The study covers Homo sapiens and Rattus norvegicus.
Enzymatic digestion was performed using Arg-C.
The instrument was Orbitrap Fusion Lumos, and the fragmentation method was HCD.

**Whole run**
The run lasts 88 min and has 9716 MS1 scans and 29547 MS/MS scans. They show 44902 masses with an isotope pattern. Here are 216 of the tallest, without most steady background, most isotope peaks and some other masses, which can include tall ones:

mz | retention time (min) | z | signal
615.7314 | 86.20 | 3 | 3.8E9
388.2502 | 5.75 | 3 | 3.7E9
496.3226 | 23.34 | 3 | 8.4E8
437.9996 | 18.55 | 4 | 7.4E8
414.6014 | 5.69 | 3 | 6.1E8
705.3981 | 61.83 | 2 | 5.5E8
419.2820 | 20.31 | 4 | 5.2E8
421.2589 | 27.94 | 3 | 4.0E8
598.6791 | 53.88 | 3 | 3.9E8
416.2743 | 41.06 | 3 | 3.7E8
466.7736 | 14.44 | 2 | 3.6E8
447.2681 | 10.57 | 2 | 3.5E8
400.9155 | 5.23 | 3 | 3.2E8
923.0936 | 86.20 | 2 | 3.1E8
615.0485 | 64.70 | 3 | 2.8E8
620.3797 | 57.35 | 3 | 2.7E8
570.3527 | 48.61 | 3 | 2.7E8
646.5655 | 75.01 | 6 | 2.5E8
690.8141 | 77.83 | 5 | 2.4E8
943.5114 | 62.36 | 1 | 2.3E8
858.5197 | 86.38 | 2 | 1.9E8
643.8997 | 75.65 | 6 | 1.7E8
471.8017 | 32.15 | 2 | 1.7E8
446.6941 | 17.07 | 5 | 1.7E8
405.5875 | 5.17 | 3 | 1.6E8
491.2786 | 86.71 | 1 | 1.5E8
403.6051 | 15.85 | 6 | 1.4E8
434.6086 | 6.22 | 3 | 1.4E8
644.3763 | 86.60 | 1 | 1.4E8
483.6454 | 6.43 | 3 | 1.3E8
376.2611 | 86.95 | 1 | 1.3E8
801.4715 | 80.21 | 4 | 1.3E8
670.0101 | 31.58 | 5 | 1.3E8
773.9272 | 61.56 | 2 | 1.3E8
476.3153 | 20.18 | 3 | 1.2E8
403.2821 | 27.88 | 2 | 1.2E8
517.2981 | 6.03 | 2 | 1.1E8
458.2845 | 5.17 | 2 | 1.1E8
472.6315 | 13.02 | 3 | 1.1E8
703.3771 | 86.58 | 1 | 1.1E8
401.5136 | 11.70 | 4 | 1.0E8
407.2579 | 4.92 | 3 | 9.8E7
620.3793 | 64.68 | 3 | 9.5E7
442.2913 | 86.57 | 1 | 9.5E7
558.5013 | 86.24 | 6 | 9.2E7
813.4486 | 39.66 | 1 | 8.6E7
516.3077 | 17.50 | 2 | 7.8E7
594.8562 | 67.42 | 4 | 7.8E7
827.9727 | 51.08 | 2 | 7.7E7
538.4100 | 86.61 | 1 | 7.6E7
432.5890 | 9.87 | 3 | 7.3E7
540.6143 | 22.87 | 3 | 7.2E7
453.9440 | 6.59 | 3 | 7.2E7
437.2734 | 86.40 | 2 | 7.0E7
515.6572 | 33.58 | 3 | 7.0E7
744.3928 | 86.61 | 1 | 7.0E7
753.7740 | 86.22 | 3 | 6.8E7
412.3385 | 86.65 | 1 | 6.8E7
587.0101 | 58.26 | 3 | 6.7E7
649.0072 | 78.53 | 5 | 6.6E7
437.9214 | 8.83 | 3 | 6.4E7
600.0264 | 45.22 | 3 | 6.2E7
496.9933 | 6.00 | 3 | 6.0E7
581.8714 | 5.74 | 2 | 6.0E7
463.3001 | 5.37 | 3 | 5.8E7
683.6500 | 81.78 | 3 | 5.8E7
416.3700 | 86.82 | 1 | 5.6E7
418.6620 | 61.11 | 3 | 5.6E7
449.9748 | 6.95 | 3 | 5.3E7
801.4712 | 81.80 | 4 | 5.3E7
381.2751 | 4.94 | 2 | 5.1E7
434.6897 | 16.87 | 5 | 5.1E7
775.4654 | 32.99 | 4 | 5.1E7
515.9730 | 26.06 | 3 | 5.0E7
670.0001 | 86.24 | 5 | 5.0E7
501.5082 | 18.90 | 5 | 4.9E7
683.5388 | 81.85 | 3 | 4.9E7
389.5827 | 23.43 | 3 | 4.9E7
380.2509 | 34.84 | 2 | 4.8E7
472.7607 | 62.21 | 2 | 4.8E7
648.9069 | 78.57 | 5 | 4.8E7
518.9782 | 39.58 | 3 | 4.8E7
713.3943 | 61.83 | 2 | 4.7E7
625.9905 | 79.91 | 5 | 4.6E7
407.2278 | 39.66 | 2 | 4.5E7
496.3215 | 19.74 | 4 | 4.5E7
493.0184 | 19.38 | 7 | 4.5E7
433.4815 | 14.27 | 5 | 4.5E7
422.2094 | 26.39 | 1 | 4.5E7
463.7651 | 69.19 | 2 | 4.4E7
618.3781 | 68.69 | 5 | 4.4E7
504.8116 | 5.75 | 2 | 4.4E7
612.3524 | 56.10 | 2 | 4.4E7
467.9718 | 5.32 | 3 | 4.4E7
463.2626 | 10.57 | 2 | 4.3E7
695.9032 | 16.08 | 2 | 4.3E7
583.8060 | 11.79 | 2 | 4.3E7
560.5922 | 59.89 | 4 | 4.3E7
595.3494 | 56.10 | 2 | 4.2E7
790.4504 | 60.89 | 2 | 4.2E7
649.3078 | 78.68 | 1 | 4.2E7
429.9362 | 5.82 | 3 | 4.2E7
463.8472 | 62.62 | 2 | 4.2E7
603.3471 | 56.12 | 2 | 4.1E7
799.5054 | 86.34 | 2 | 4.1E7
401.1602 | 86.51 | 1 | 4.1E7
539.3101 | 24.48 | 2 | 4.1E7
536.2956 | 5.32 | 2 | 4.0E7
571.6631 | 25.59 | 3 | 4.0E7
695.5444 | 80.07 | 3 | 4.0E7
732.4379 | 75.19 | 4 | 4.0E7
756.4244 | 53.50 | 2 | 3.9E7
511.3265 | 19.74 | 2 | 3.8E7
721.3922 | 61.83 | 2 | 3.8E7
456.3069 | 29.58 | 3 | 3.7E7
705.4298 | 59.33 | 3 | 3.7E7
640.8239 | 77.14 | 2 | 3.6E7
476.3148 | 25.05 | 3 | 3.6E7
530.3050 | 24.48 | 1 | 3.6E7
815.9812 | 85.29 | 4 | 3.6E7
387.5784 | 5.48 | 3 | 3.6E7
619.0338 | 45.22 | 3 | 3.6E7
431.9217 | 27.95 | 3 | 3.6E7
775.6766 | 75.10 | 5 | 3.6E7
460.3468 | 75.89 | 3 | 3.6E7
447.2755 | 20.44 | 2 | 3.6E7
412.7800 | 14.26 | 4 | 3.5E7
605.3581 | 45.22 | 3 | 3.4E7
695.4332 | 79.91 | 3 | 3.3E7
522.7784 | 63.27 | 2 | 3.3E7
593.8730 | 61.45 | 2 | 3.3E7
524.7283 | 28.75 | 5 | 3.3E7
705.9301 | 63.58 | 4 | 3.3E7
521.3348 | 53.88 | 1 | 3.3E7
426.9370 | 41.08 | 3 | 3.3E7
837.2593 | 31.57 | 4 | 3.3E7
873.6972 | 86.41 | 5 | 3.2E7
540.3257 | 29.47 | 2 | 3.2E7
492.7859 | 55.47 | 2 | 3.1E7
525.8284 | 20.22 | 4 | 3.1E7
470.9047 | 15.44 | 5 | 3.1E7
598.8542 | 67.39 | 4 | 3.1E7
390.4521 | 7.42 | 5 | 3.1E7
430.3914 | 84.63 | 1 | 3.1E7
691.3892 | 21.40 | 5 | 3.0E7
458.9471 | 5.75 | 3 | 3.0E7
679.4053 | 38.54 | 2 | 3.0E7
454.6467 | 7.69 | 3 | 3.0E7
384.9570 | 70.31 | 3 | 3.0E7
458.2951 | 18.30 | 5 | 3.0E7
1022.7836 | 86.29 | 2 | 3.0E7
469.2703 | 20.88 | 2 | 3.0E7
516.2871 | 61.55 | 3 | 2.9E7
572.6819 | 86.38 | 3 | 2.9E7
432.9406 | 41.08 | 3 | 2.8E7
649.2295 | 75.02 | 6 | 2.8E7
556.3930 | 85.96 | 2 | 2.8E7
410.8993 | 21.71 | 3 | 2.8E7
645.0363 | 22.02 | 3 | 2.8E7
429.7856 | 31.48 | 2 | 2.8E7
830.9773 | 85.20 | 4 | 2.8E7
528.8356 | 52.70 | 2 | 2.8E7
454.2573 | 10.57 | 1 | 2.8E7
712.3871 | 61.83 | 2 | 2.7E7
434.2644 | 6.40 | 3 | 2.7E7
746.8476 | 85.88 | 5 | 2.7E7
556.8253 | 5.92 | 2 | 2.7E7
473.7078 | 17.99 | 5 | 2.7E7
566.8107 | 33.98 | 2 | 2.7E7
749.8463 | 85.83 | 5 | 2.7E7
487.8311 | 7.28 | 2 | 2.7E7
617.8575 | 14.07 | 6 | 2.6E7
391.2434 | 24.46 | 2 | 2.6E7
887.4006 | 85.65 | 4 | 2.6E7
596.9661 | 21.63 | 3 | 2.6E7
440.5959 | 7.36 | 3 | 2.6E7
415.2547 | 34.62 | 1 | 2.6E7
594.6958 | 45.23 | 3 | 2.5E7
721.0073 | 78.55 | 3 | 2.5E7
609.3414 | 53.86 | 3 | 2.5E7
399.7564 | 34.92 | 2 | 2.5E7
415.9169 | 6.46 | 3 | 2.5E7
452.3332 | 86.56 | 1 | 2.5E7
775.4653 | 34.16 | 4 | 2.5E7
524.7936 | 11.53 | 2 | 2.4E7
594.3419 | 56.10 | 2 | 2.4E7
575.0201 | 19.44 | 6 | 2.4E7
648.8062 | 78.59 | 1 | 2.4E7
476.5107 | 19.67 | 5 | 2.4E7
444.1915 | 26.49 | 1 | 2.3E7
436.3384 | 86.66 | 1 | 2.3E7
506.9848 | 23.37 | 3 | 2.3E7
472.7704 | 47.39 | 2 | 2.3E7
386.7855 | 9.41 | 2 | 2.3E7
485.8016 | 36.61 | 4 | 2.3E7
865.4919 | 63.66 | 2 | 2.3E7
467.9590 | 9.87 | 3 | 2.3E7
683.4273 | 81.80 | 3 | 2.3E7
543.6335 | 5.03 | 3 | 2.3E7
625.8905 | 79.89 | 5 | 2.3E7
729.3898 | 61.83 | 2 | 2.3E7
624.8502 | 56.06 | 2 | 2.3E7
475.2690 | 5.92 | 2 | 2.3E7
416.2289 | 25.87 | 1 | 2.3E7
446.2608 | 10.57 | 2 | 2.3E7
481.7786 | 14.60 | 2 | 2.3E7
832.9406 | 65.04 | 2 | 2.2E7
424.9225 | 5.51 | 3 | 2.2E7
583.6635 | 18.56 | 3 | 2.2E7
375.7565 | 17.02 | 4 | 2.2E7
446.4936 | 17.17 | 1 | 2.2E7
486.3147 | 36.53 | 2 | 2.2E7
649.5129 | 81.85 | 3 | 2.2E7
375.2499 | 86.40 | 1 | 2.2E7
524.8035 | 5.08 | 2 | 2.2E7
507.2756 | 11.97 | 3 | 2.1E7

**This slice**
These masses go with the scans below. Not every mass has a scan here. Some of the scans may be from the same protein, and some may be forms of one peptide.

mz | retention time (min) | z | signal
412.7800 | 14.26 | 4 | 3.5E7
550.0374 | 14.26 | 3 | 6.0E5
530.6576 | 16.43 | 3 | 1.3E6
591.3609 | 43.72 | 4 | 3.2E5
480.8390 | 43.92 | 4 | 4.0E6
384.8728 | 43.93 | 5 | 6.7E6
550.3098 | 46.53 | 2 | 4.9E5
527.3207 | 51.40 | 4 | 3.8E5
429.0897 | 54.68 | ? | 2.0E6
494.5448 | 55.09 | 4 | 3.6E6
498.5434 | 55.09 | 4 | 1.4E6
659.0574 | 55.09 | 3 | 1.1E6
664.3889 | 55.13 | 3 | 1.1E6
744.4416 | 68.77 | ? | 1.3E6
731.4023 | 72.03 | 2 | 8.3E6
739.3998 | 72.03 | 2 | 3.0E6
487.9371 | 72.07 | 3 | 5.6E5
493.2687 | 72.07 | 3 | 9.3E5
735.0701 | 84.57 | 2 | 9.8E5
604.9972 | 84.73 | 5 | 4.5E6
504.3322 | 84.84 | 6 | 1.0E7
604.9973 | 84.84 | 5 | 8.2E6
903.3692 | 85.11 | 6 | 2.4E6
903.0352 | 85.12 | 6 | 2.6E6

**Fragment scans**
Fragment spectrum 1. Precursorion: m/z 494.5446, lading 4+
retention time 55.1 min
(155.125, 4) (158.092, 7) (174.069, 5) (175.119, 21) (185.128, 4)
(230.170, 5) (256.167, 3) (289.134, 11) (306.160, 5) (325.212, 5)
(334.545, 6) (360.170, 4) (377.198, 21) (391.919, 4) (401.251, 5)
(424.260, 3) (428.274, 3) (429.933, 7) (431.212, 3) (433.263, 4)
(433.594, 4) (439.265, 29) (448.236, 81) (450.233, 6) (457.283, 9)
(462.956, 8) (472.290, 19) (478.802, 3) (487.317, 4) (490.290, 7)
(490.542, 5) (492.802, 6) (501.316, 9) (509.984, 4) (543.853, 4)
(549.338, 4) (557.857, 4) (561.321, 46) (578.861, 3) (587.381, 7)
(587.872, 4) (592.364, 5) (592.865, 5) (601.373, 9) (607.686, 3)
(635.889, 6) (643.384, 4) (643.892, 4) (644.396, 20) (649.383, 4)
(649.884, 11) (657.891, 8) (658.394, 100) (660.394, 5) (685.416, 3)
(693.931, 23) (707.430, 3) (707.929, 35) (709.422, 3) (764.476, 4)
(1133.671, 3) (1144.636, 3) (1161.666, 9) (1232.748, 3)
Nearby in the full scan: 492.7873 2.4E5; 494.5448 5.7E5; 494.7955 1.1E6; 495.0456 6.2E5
Rank 1: (tmt)-K(tmt)REELSNVLAAMR - firm
From: Large ribosomal subunit protein eL36 (RPL36, Q9Y3U8, Homo sapiens)
Annotated peaks:
- b(7) 2+, 658.394
- y(4), 448.236
- y(5), 561.321
- b(8) 2+, 707.929
- b(7) 3+, 439.265
- y(3), 377.198
- y(1), 175.119
- b(8) 3+, 472.290
- b(7)-NH3 2+, 649.884
- y(2)-NH3, 289.134
- b(6) 2+, 601.373
- b(4) 2+, 501.316
- y(1)-NH3, 158.092
- precursor-NH3 4+, 490.290
- b(4) 3+, 334.545
- b(4)-NH3 2+, 492.802
- b(6)-NH3 2+, 592.865
- y(2), 306.160
- b(6)-H2O 2+, 592.364
- b(6) 3+, 401.251
- cleaved tag, 230.170
- y(6), 660.394
- precursor-NH3 4+ M+1, 490.542
- y(3)-NH3, 360.170
- b(7)-H2O 2+, 649.383
- int(LA), 185.128
- b(9) 2+, 764.476
- b(5) 2+, 557.857
- b(5)-NH3 2+, 549.338
- b(9) 3+, 509.984
- y(4)-NH3, 431.212
- int(LAA), 256.167

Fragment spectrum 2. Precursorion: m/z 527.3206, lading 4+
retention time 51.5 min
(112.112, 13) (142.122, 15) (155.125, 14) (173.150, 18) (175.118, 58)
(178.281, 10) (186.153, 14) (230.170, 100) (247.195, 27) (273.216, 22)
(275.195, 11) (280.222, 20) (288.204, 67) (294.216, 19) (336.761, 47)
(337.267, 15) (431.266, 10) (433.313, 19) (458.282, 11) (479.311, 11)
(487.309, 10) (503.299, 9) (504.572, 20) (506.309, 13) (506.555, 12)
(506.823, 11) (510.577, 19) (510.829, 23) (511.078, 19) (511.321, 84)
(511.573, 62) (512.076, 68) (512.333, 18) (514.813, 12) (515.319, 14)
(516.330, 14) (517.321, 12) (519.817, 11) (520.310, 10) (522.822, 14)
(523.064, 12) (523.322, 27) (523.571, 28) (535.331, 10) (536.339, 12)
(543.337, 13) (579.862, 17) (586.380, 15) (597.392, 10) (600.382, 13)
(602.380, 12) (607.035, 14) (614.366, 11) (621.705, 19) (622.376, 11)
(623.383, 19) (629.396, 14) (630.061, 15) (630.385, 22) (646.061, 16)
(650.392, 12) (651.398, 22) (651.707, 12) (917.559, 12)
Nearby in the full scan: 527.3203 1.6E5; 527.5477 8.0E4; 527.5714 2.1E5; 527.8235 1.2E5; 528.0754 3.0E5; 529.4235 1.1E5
Rank 1: no confident match

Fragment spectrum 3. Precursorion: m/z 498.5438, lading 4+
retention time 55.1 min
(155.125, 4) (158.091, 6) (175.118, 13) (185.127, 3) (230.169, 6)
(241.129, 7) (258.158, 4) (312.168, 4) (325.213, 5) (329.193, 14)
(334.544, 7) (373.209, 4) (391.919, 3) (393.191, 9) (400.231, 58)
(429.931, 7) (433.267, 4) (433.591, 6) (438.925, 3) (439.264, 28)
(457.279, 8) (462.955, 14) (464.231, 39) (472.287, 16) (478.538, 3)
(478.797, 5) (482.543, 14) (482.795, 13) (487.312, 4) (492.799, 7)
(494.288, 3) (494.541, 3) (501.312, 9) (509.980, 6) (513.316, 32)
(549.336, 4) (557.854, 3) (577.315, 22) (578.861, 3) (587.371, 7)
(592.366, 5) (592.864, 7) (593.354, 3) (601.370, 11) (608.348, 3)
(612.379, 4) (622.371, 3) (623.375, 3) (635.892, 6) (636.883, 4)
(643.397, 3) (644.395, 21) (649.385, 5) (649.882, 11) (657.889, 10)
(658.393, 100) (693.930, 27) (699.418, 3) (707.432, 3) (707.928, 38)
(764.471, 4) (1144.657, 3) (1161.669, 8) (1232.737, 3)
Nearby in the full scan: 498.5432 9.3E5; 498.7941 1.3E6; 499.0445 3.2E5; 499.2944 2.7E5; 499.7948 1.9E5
Relative to scan 1, this peptide measures about 16.00 Da heavier. Recurring here: that scan's b(6) 2+, b(7) 2+, b(7) 3+, b(8) 2+, b(8) 3+, b(9) 2+, b(9) 3+ and y(1). Shifted by that mass: scan 1's y(3) to 393.191, y(4) to 464.231, y(5) to 577.315.
Rank 1: (tmt)-K(tmt)REELSNVLAAM(ox)R - firm
From: Large ribosomal subunit protein eL36 (RPL36, Q9Y3U8, Homo sapiens)
Annotated peaks:
- b(7) 2+, 658.393
- y(4)-CH4SO, 400.231
- y(4), 464.231
- b(8) 2+, 707.928
- y(5)-CH4SO, 513.316
- b(7) 3+, 439.264
- y(5), 577.315
- b(8) 3+, 472.287
- y(3)-CH4SO, 329.193
- precursor-CH4SO 4+, 482.543
- precursor-CH4SO 4+ M+1, 482.795
- y(1), 175.118
- b(6) 2+, 601.370
- b(7)-NH3 2+, 649.882
- y(3), 393.191
- b(4) 2+, 501.312
- b(4)-NH3 2+, 492.799
- b(6)-NH3 2+, 592.864
- b(4) 3+, 334.544
- cleaved tag, 230.169
- b(9) 3+, 509.980
- y(1)-NH3, 158.091
- b(6)-H2O 2+, 592.366
- b(7)-H2O 2+, 649.385
- b(9) 2+, 764.471
- y(2)-CH4SO, 258.158
- b(5)-NH3 2+, 549.336
- b(8)-NH3 2+, 699.418
- precursor-NH3 4+, 494.288
- b(5) 2+, 557.854
- precursor-NH3 4+ M+1, 494.541
- int(LA), 185.127

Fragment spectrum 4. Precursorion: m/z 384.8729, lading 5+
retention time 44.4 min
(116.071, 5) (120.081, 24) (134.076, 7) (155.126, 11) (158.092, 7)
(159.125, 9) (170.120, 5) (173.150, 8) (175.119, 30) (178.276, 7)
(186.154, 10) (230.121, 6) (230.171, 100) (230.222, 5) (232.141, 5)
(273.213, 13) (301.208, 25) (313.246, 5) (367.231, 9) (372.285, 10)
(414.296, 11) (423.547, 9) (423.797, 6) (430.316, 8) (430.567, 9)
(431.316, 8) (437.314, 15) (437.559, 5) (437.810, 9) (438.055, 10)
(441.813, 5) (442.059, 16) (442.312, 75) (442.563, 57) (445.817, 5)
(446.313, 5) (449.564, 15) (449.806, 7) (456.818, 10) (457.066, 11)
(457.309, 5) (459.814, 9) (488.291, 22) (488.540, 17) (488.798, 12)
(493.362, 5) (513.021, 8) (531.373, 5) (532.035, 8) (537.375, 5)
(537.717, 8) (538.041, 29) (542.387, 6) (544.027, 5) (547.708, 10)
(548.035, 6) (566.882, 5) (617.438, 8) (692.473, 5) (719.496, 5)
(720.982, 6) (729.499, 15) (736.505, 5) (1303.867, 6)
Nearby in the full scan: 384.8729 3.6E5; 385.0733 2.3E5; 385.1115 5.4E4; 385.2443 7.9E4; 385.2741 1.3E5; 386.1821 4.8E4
Rank 1: (tmt)-ALK(tmt)FIK(tmt)K(tmt)R - good
From: Large ribosomal subunit protein eL36 (RPL36, Q9Y3U8, Homo sapiens)
Annotated peaks:
- cleaved tag, 230.171
- y(1), 175.119
- b(1), 301.208
- immonium F, 120.081
- a(1), 273.213
- b(2), 414.296
- b(4) 2+, 459.814
- y(1)-NH3, 158.092
- y(5)-NH3 2+, 566.882

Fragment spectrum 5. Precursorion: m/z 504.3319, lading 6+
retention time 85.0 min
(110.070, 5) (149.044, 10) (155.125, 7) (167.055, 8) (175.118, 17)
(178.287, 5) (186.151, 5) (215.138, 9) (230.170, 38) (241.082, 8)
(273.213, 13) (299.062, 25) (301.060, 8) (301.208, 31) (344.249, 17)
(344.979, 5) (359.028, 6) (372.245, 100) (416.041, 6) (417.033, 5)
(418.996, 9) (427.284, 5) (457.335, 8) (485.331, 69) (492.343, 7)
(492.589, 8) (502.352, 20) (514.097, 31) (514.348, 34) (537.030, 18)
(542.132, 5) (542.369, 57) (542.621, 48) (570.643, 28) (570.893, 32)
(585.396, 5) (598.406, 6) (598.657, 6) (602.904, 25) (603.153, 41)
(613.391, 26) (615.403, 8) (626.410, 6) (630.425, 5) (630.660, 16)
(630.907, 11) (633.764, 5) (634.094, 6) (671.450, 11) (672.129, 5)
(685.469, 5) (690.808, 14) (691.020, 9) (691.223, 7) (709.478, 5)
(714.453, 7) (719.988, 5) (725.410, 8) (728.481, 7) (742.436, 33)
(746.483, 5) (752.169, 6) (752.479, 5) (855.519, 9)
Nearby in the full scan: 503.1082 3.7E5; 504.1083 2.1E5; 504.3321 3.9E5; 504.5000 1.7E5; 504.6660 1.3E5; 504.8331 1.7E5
Rank 1: (tmt)-AALQELLSK(tmt)GLIK(tmt)LVSK(tmt)HR - firm
From: Small ribosomal subunit protein eS25 (RPS25, P62851, Homo sapiens)
Annotated peaks:
- b(2), 372.245
- b(3), 485.331
- cleaved tag, 230.170
- b(5), 742.436
- b(1), 301.208
- b(4), 613.391
- y(10) 3+, 537.030
- y(1), 175.118
- a(2), 344.249
- a(1), 273.213
- b(6), 855.519
- b(5)-NH3, 725.410
- int(LSK(tmt)G), 615.403
- a(3), 457.335
- a(4), 585.396
- y(8) 2+, 719.988
- immonium H, 110.070

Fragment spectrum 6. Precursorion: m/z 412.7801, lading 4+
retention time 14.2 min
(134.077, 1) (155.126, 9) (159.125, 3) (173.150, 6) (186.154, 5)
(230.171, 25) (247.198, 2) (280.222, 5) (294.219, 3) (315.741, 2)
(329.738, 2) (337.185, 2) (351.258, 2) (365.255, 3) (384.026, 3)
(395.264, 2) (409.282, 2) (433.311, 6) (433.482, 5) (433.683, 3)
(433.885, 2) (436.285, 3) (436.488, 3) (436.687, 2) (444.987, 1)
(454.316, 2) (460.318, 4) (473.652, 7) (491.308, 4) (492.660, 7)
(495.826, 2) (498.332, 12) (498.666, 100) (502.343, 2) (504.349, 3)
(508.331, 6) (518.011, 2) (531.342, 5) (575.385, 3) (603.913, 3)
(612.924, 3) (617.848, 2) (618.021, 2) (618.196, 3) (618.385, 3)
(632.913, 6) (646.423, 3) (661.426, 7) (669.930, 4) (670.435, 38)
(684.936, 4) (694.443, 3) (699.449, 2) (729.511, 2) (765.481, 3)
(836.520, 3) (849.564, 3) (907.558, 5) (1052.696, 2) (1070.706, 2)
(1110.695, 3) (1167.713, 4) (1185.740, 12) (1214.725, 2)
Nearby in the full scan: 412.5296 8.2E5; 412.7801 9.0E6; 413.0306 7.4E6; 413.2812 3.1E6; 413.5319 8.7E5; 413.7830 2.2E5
Rank 1: (tmt)-K(tmt)AAAK(tmt)K(tmt)D - good
From: Large ribosomal subunit protein eL36 (RPL36, Q9Y3U8, Homo sapiens)
Annotated peaks:
- cleaved tag, 230.171
- y(6) 2+, 531.342
- y(2), 491.308
- b(3) 2+, 365.255
- b(1) 2+, 294.219
- b(2) 2+, 329.738
- y(5) 2+, 495.826
- b(3), 729.511

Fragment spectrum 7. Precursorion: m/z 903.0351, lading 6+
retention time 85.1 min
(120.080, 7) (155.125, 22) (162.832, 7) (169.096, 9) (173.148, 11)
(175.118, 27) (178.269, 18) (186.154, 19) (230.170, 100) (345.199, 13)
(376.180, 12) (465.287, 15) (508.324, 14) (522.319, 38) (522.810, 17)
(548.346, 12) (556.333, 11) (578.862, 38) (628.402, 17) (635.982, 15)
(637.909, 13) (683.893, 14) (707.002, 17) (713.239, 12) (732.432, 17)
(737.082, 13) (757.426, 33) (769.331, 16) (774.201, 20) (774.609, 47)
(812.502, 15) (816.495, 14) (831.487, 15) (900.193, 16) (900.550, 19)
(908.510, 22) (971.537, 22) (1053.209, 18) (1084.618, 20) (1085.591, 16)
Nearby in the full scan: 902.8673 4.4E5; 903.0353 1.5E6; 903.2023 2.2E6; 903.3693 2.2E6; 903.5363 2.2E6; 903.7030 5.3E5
Rank 1: [+229.1629]-DK[+229.1629]LNNLVLFDK[+229.1629]ATYDK[+229.1629]LCK[+229.1629]EVPNYK[+229.1629]LITPAVVSER as its M+1 isotope - good
From: Small ribosomal subunit protein eS25 (RPS25, P62851, Homo sapiens)
Annotated peaks:
- cleaved tag, 230.170
- b(5) 2+, 522.319
- b(6) 2+, 578.862
- y(7), 757.426
- y(1), 175.118
- y(9), 971.537
- y(10), 1084.618
- b(7) 2+, 628.402
- int(PNYK[+229.1629]), 732.432
- b(4) 2+, 465.287
- b(1), 345.199
- immonium F, 120.080

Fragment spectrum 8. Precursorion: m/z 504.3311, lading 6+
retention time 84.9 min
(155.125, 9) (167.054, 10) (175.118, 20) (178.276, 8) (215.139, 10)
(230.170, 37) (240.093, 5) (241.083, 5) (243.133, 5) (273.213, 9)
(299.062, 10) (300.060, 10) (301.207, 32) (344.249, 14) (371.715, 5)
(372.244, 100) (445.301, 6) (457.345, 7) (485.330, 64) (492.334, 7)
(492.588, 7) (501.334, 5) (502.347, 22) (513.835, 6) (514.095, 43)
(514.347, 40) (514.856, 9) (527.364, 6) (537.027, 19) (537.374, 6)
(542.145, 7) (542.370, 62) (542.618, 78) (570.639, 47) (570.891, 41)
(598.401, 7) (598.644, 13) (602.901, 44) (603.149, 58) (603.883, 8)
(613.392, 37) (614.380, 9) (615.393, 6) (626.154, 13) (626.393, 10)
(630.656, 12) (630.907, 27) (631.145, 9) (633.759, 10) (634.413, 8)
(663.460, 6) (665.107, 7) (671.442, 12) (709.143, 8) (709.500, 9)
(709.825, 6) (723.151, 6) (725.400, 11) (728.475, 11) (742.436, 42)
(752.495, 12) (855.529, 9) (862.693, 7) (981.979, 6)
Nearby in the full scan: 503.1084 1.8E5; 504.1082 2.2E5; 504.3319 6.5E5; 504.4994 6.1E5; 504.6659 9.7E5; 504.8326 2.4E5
Same precursor as scan 5 and at about the same time. The peaks in common include scan 5's b(1), b(2), b(3), b(4), b(5), b(6), y(1) and y(10) 3+.
Rank 1: (tmt)-AALQELLSK(tmt)GLIK(tmt)LVSK(tmt)HR - good
From: Small ribosomal subunit protein eS25 (RPS25, P62851, Homo sapiens)
Annotated peaks:
- b(2), 372.244
- b(3), 485.330
- b(5), 742.436
- cleaved tag, 230.170
- b(4), 613.392
- b(1), 301.207
- y(1), 175.118
- y(10) 3+, 537.027
- a(2), 344.249
- b(5)-NH3, 725.400
- a(1), 273.213
- b(6), 855.529
- precursor-H2O 6+, 501.334

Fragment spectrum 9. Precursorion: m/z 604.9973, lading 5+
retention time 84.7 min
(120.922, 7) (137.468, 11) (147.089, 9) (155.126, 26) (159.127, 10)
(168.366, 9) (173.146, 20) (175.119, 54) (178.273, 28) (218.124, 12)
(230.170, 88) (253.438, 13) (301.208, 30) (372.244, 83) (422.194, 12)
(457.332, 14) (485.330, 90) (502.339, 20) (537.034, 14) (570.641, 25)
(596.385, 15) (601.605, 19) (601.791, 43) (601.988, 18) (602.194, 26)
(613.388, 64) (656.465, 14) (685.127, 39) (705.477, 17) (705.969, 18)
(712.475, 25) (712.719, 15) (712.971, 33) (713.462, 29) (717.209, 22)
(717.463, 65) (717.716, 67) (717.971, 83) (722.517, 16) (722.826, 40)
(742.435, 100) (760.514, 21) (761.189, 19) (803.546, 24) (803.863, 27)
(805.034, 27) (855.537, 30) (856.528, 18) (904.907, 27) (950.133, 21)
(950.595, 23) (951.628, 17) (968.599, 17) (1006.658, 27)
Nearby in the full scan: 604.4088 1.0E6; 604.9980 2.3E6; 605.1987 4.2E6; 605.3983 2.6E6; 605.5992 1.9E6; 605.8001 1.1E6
Same neutral mass as scan 5, in a different charge state and at about the same time. The peaks in common include scan 5's b(1), b(2), b(3), b(4), b(5), y(1) and y(10) 3+.
Rank 1: (tmt)-AALQELLSK(tmt)GLIK(tmt)LVSK(tmt)HR - firm
From: Small ribosomal subunit protein eS25 (RPS25, P62851, Homo sapiens)
Annotated peaks:
- b(5), 742.435
- b(3), 485.330
- cleaved tag, 230.170
- b(2), 372.244
- b(4), 613.388
- y(1), 175.119
- y(13) 3+, 722.826
- b(13) 3+, 685.127
- y(5), 855.537
- b(1), 301.208
- y(10) 2+, 805.034
- b(7)-H2O, 950.595
- y(14) 3+, 760.514
- b(7), 968.599
- y(10) 3+, 537.034
- a(3), 457.332

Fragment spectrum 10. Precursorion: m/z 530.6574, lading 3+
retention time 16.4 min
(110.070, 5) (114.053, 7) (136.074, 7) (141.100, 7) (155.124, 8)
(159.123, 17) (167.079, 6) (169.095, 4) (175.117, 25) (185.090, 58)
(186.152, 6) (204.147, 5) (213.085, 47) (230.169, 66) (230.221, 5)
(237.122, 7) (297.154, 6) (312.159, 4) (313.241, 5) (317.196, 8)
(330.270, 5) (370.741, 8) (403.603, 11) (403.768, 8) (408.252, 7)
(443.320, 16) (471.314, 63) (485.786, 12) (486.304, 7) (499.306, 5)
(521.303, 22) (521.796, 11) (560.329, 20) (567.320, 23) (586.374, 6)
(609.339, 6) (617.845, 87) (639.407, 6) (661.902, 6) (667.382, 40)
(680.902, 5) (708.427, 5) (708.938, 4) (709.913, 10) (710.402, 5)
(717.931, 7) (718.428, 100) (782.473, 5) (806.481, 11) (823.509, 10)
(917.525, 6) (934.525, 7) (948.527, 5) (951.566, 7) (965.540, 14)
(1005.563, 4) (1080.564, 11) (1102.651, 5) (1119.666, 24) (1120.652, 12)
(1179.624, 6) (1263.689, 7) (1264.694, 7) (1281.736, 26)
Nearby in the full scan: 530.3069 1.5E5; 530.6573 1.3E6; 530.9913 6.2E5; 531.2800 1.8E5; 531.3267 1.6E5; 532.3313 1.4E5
Rank 1: (ac)-AK(tmt)PAQGAK(tmt)YR - firm
From: Annexin A6 (ANXA6, P08133, Homo sapiens)
Annotated peaks:
- b(2), 471.314
- y(1), 175.117
- y(8), 1119.666
- y(8) 2+, 560.329
- a(2), 443.320
- b(6)-H2O, 806.481
- y(5), 823.509
- y(6), 951.566
- b(1), 114.053
- immonium Y, 136.074
- y(6)-NH3, 934.525
- b(4), 639.407
- b(9) 2+, 708.427
- int(PAQGAK(tmt)), 782.473
- y(7)-NH3, 1005.563

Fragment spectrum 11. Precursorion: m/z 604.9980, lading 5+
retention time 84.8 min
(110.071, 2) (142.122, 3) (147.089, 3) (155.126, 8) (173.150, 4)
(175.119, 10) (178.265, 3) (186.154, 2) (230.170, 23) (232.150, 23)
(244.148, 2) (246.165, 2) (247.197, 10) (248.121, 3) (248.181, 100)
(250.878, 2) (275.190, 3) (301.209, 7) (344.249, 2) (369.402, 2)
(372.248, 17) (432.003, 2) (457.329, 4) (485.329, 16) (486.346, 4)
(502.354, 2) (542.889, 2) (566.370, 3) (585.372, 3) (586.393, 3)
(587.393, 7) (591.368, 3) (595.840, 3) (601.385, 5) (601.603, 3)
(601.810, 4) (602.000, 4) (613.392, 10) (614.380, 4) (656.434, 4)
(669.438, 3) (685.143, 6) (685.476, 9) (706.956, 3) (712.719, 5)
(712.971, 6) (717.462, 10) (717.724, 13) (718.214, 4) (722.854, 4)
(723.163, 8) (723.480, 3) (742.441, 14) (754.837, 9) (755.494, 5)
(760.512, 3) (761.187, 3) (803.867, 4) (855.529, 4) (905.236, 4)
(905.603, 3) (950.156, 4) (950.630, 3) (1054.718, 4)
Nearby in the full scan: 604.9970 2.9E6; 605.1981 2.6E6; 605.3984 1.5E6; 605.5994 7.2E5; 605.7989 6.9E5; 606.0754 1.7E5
The same precursor as scan 9 and at about the same time. Recurring here: scan 9's b(1), b(2), b(3), b(4), b(5), y(1) and y(14) 3+.
Rank 1: (tmt)-AALQELLSK(tmt)GLIK(tmt)LVSK(tmt)HR - firm
From: Small ribosomal subunit protein eS25 (RPS25, P62851, Homo sapiens)
Annotated peaks:
- cleaved tag, 230.170
- b(2), 372.248
- b(3), 485.329
- b(5), 742.441
- b(4), 613.392
- y(1), 175.119
- b(1), 301.209
- precursor-H2O 5+, 601.385
- precursor-NH3 5+ M+1, 601.810
- b(6), 855.529
- a(3), 457.329
- precursor-NH3 5+, 601.603
- y(6)-H2O, 950.630
- y(14) 3+, 760.512
- b(9) 2+, 706.956
- y(3), 669.438
- a(2), 344.249
- immonium H, 110.071

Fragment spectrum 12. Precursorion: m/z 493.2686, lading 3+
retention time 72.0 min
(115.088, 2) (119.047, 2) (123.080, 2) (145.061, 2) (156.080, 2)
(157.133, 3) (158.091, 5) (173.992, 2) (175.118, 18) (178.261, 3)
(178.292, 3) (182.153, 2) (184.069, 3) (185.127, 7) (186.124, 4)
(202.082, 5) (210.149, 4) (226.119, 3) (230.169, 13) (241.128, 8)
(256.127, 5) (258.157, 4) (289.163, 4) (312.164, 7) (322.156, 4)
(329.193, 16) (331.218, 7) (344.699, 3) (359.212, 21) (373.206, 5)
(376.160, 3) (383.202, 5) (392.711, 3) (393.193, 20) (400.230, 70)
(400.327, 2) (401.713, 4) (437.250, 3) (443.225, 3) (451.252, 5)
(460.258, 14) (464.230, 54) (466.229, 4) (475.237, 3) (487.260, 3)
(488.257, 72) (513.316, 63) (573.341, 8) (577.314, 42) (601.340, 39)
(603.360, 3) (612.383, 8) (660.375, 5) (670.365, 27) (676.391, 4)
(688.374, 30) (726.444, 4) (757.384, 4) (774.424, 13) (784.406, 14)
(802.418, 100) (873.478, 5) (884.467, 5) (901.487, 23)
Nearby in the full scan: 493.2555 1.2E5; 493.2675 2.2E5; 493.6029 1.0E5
Against scan 3, this peptide measures about 513.36 Da lighter. The peaks in common include scan 3's y(1), y(3), y(4) and y(5).
Rank 1: (tmt)-EELSNVLAAM(ox)R - firm
From: Large ribosomal subunit protein eL36 (RPL36, Q9Y3U8, Homo sapiens)
Annotated peaks:
- b(5), 802.418
- b(2), 488.257
- y(4)-CH4SO, 400.230
- y(5)-CH4SO, 513.316
- y(4), 464.230
- y(5), 577.314
- b(3), 601.340
- b(4), 688.374
- b(4)-H2O, 670.365
- b(6), 901.487
- b(1), 359.212
- y(3), 393.193
- y(1), 175.118
- y(3)-CH4SO, 329.193
- b(5)-H2O, 784.406
- a(2), 460.258
- a(5), 774.424
- cleaved tag, 230.169
- a(3), 573.341
- y(6)-CH4SO, 612.383
- a(1), 331.218
- b(6)-NH3, 884.467
- a(4), 660.375
- y(1)-NH3, 158.091
- int(SN), 202.082
- y(2)-CH4SO, 258.157
- y(5) 2+, 289.163
- y(6), 676.391
- y(2), 322.156
- precursor-H2O 3+, 487.260

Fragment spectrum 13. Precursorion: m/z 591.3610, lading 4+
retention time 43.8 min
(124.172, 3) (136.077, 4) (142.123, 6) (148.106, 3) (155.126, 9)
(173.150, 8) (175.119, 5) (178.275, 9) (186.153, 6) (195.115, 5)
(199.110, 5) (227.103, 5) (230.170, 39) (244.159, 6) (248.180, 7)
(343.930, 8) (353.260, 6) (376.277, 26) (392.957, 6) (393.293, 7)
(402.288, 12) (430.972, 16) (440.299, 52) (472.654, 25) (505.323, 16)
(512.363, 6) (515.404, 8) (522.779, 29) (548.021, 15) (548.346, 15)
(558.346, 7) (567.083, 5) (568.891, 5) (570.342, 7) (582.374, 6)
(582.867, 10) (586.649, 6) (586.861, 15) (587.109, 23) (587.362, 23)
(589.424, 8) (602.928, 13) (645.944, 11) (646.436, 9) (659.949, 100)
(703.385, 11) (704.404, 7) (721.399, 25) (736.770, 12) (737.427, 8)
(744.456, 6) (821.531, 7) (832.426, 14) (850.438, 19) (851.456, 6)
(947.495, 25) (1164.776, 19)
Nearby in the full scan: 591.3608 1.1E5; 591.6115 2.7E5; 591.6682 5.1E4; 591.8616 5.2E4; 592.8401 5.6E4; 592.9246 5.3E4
Rank 1: (tmt)-K(tmt)K(tmt)LFNPPEESEK(tmt) - firm
From: COX assembly mitochondrial protein 2 homolog (CMC2, Q9NRP2, Homo sapiens)
Annotated peaks:
- b(5) 2+, 659.949
- b(5) 3+, 440.299
- cleaved tag, 230.170
- y(7) 2+, 522.779
- y(1), 376.277
- y(6), 947.495
- y(4), 721.399
- b(6) 3+, 472.654
- precursor-NH3 4+ M+1, 587.362
- precursor-NH3 4+, 587.109
- y(5), 850.438
- y(2), 505.323
- precursor-H2O 4+, 586.861
- b(8) 3+, 548.021
- y(5)-H2O, 832.426
- b(4) 2+, 602.928
- b(4) 3+, 402.288
- y(4)-H2O, 703.385
- b(8) 2+, 821.531
- y(2)-H2O 2+, 244.159
- int(PE), 227.103
- int(PP), 195.115
- int(PE-CO), 199.110

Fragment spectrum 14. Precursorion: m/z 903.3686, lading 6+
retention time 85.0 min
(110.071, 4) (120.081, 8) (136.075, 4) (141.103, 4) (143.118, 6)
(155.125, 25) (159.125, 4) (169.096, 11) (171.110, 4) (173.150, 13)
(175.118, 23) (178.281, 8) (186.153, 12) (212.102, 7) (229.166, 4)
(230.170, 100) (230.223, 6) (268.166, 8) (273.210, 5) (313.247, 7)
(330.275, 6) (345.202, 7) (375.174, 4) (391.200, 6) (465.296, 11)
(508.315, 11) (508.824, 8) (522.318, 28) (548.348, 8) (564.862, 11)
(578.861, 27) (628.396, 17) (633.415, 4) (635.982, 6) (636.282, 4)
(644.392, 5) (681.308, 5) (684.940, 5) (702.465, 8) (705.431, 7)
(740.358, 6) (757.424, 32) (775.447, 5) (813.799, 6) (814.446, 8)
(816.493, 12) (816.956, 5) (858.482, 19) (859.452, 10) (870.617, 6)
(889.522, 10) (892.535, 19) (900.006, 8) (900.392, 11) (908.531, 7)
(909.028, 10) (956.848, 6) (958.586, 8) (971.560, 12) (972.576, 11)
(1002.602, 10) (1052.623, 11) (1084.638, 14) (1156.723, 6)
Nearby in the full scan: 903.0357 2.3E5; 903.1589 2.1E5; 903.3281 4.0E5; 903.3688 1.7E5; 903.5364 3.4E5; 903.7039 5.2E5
Rank 1: [+229.1629]-DK[+229.1629]LNNLVLFDK[+229.1629]ATYDK[+229.1629]LCK[+229.1629]EVPNYK[+229.1629]LITPAVVSER as its M+3 isotope - fair; alternatively [+229.1629]-DK[+229.1629]LNNLVLFDK[+229.1629]ATYDK[+229.1629]LCK[+229.1629]EVPN[+0.9840]YK[+229.1629]LITPAVVSER as its M+2 isotope - speculative
Deamidation and a 13C precursor both add about 1 Da.
From: Small ribosomal subunit protein eS25 (RPS25, P62851, Homo sapiens)
Annotated peaks (first sequence):
- cleaved tag, 230.170
- y(7), 757.424
- b(5) 2+, 522.318
- b(6) 2+, 578.861
- y(1), 175.118
- y(8), 858.482
- b(7) 2+, 628.396
- y(10), 1084.638
- y(9), 971.560
- b(4) 2+, 465.296
- y(14) 2+ M+1, 909.028
- immonium F, 120.081
- b(2), 702.465
- int(PAV), 268.166
- y(14)-NH3 2+, 900.006
- y(14) 2+, 908.531
- b(1), 345.202
- y(3), 391.200
- b(6), 1156.723
- b(8) 2+, 684.940
- immonium Y, 136.075

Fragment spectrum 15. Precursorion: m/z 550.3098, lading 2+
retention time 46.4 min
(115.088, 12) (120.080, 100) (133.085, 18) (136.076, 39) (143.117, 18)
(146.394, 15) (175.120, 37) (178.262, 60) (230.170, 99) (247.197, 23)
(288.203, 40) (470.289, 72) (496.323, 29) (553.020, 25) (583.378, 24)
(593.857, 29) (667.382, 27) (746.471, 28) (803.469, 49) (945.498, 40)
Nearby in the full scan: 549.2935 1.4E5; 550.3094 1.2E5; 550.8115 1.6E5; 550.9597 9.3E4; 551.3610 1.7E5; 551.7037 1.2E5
Rank 1: no reliable match

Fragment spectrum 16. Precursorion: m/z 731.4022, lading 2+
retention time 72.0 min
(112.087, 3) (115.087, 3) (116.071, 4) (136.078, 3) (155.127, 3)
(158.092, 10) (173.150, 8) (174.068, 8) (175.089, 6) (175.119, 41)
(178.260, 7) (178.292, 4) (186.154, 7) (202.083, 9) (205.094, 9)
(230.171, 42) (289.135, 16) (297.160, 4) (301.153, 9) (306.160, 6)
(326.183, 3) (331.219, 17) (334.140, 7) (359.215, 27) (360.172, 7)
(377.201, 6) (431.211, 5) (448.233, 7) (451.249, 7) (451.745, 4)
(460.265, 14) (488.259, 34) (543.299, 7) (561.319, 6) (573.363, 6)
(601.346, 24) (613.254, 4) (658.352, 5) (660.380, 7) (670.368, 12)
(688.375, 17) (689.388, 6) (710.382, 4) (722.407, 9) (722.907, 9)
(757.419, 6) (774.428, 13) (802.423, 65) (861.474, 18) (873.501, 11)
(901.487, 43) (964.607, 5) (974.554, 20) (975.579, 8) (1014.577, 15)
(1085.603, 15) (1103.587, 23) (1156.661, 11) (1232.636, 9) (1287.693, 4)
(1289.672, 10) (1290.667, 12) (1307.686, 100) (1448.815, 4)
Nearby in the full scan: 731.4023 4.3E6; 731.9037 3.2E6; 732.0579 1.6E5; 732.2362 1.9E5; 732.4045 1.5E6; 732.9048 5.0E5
Compared with scan 12, the neutral mass is about 15.99 Da lighter. Shared peaks include scan 12's b(1), b(2), b(3), b(4), b(5), b(6) and y(1). Shifted by that mass: scan 12's y(2) to 306.160, y(3) to 377.201, y(4) to 448.233, y(5) to 561.319.
Rank 1: (tmt)-EELSNVLAAMR - firm
From: Large ribosomal subunit protein eL36 (RPL36, Q9Y3U8, Homo sapiens)
Annotated peaks:
- b(5), 802.423
- b(6), 901.487
- cleaved tag, 230.171
- y(1), 175.119
- b(2), 488.259
- b(1), 359.215
- b(3), 601.346
- y(10), 1103.587
- y(9), 974.554
- y(8), 861.474
- b(4), 688.375
- a(1), 331.219
- y(2)-NH3, 289.135
- b(8), 1085.603
- b(7), 1014.577
- a(2), 460.265
- y(7), 774.428
- b(4)-H2O, 670.368
- b(9), 1156.661
- y(1)-NH3, 158.092
- int(SNV), 301.153
- int(SN), 202.083
- precursor-H2O 2+ M+1, 722.907
- precursor-H2O 2+, 722.407
- y(3)-NH3, 360.172
- y(6), 660.380
- y(10)-H2O 2+, 543.299
- y(4), 448.233
- y(2), 306.160
- y(7)-NH3, 757.419
- y(3), 377.201
- y(5), 561.319
- y(4)-NH3, 431.211
- b(10), 1287.693
- immonium R-NH3, 112.087

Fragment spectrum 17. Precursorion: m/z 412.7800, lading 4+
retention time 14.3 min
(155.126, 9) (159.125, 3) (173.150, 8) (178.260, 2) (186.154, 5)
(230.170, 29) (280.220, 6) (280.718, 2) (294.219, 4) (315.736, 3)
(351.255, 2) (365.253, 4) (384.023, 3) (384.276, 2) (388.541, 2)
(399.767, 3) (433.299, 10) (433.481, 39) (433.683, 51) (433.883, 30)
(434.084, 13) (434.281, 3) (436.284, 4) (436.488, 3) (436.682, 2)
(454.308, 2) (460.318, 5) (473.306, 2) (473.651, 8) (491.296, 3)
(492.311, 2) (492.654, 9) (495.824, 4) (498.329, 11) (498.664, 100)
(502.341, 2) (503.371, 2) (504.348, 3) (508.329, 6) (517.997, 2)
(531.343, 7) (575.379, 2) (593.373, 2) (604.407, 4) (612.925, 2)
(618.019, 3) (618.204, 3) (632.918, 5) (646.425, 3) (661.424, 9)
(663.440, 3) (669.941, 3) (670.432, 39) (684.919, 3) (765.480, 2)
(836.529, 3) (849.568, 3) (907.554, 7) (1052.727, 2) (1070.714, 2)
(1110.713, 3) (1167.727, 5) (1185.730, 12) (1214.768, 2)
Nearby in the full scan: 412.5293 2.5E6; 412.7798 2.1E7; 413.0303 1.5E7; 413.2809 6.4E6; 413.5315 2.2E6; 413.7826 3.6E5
Same precursor as scan 6 and at about the same time. Recurring here: that scan's b(1) 2+, b(3) 2+, y(2), y(5) 2+ and y(6) 2+.
Rank 1: (tmt)-K(tmt)AAAK(tmt)K(tmt)D - good
From: Large ribosomal subunit protein eL36 (RPL36, Q9Y3U8, Homo sapiens)
Annotated peaks:
- cleaved tag, 230.170
- y(6) 2+, 531.343
- b(3) 2+, 365.253
- b(1) 2+, 294.219
- y(5) 2+, 495.824
- y(2), 491.296

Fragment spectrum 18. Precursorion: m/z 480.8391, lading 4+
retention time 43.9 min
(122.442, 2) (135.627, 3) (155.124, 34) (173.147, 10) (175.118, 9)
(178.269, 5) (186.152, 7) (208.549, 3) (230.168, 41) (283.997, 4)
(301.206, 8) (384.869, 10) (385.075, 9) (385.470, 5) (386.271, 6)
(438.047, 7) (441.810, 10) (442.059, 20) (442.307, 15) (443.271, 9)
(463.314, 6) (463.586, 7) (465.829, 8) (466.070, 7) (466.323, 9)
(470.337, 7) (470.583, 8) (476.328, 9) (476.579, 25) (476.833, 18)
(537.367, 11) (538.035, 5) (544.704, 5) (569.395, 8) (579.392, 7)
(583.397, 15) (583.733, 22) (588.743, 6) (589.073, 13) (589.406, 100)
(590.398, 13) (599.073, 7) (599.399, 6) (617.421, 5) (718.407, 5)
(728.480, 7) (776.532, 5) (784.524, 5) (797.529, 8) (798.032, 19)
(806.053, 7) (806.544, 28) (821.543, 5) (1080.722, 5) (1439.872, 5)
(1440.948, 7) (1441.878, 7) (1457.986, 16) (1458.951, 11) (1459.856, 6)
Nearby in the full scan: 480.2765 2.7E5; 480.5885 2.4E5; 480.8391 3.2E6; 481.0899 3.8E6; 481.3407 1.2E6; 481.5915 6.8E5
Rank 1: (tmt)-ALK(tmt)FIK(tmt)K(tmt)R - good
From: Large ribosomal subunit protein eL36 (RPL36, Q9Y3U8, Homo sapiens)
Annotated peaks:
- cleaved tag, 230.168
- precursor-NH3 4+, 476.579
- precursor-NH3 4+ M+1, 476.833
- y(1), 175.118
- precursor-H2O 4+, 476.328
- b(1), 301.206
- b(3) 2+, 386.271

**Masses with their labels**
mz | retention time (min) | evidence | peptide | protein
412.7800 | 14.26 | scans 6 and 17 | (tmt)-K(tmt)AAAK(tmt)K(tmt)D | RPL36
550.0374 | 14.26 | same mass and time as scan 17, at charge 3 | (tmt)-K(tmt)AAAK(tmt)K(tmt)D | RPL36
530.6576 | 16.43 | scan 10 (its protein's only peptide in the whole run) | (ac)-AK(tmt)PAQGAK(tmt)YR | ANXA6 (rests on one peptide)
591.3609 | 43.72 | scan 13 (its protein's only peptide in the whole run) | (tmt)-K(tmt)K(tmt)LFNPPEESEK(tmt) | CMC2 (rests on one peptide)
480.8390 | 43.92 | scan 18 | (tmt)-ALK(tmt)FIK(tmt)K(tmt)R | RPL36
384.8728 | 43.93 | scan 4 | (tmt)-ALK(tmt)FIK(tmt)K(tmt)R | RPL36
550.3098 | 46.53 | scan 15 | not assigned | -
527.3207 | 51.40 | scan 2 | not assigned | -
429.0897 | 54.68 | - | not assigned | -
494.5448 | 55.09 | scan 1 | (tmt)-K(tmt)REELSNVLAAMR | RPL36
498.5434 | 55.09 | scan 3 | (tmt)-K(tmt)REELSNVLAAM(ox)R | RPL36
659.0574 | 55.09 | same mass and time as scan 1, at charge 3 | (tmt)-K(tmt)REELSNVLAAMR | RPL36
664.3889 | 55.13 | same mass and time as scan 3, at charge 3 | (tmt)-K(tmt)REELSNVLAAM(ox)R | RPL36
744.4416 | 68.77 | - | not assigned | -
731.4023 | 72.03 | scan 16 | (tmt)-EELSNVLAAMR | RPL36
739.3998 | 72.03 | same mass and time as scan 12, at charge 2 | (tmt)-EELSNVLAAM(ox)R | RPL36
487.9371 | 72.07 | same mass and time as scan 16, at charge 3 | (tmt)-EELSNVLAAMR | RPL36
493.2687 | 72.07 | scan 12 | (tmt)-EELSNVLAAM(ox)R | RPL36
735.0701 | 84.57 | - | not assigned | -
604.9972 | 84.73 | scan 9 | (tmt)-AALQELLSK(tmt)GLIK(tmt)LVSK(tmt)HR | RPS25
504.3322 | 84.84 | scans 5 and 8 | (tmt)-AALQELLSK(tmt)GLIK(tmt)LVSK(tmt)HR | RPS25
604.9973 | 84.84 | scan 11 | (tmt)-AALQELLSK(tmt)GLIK(tmt)LVSK(tmt)HR | RPS25
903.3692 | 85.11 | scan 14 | [+229.1629]-DK[+229.1629]LNNLVLFDK[+229.1629]ATYDK[+229.1629]LCK[+229.1629]EVPNYK[+229.1629]LITPAVVSER as its M+3 isotope (uncertain) | RPS25
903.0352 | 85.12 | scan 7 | [+229.1629]-DK[+229.1629]LNNLVLFDK[+229.1629]ATYDK[+229.1629]LCK[+229.1629]EVPNYK[+229.1629]LITPAVVSER as its M+1 isotope | RPS25

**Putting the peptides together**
- Scans 1, 3, 4, 6, 12, 16, 17 and 18: 4 peptides of Large ribosomal subunit protein eL36 (RPL36, Q9Y3U8, Homo sapiens). These scans cover residues 69-76 and 86-105 of its 105 residues.
- Scans 5, 7, 8, 9, 11 and 14: 2 peptides of Small ribosomal subunit protein eS25 (RPS25, P62851, Homo sapiens). These scans cover residues 42-76 and 86-104 of its 125 residues.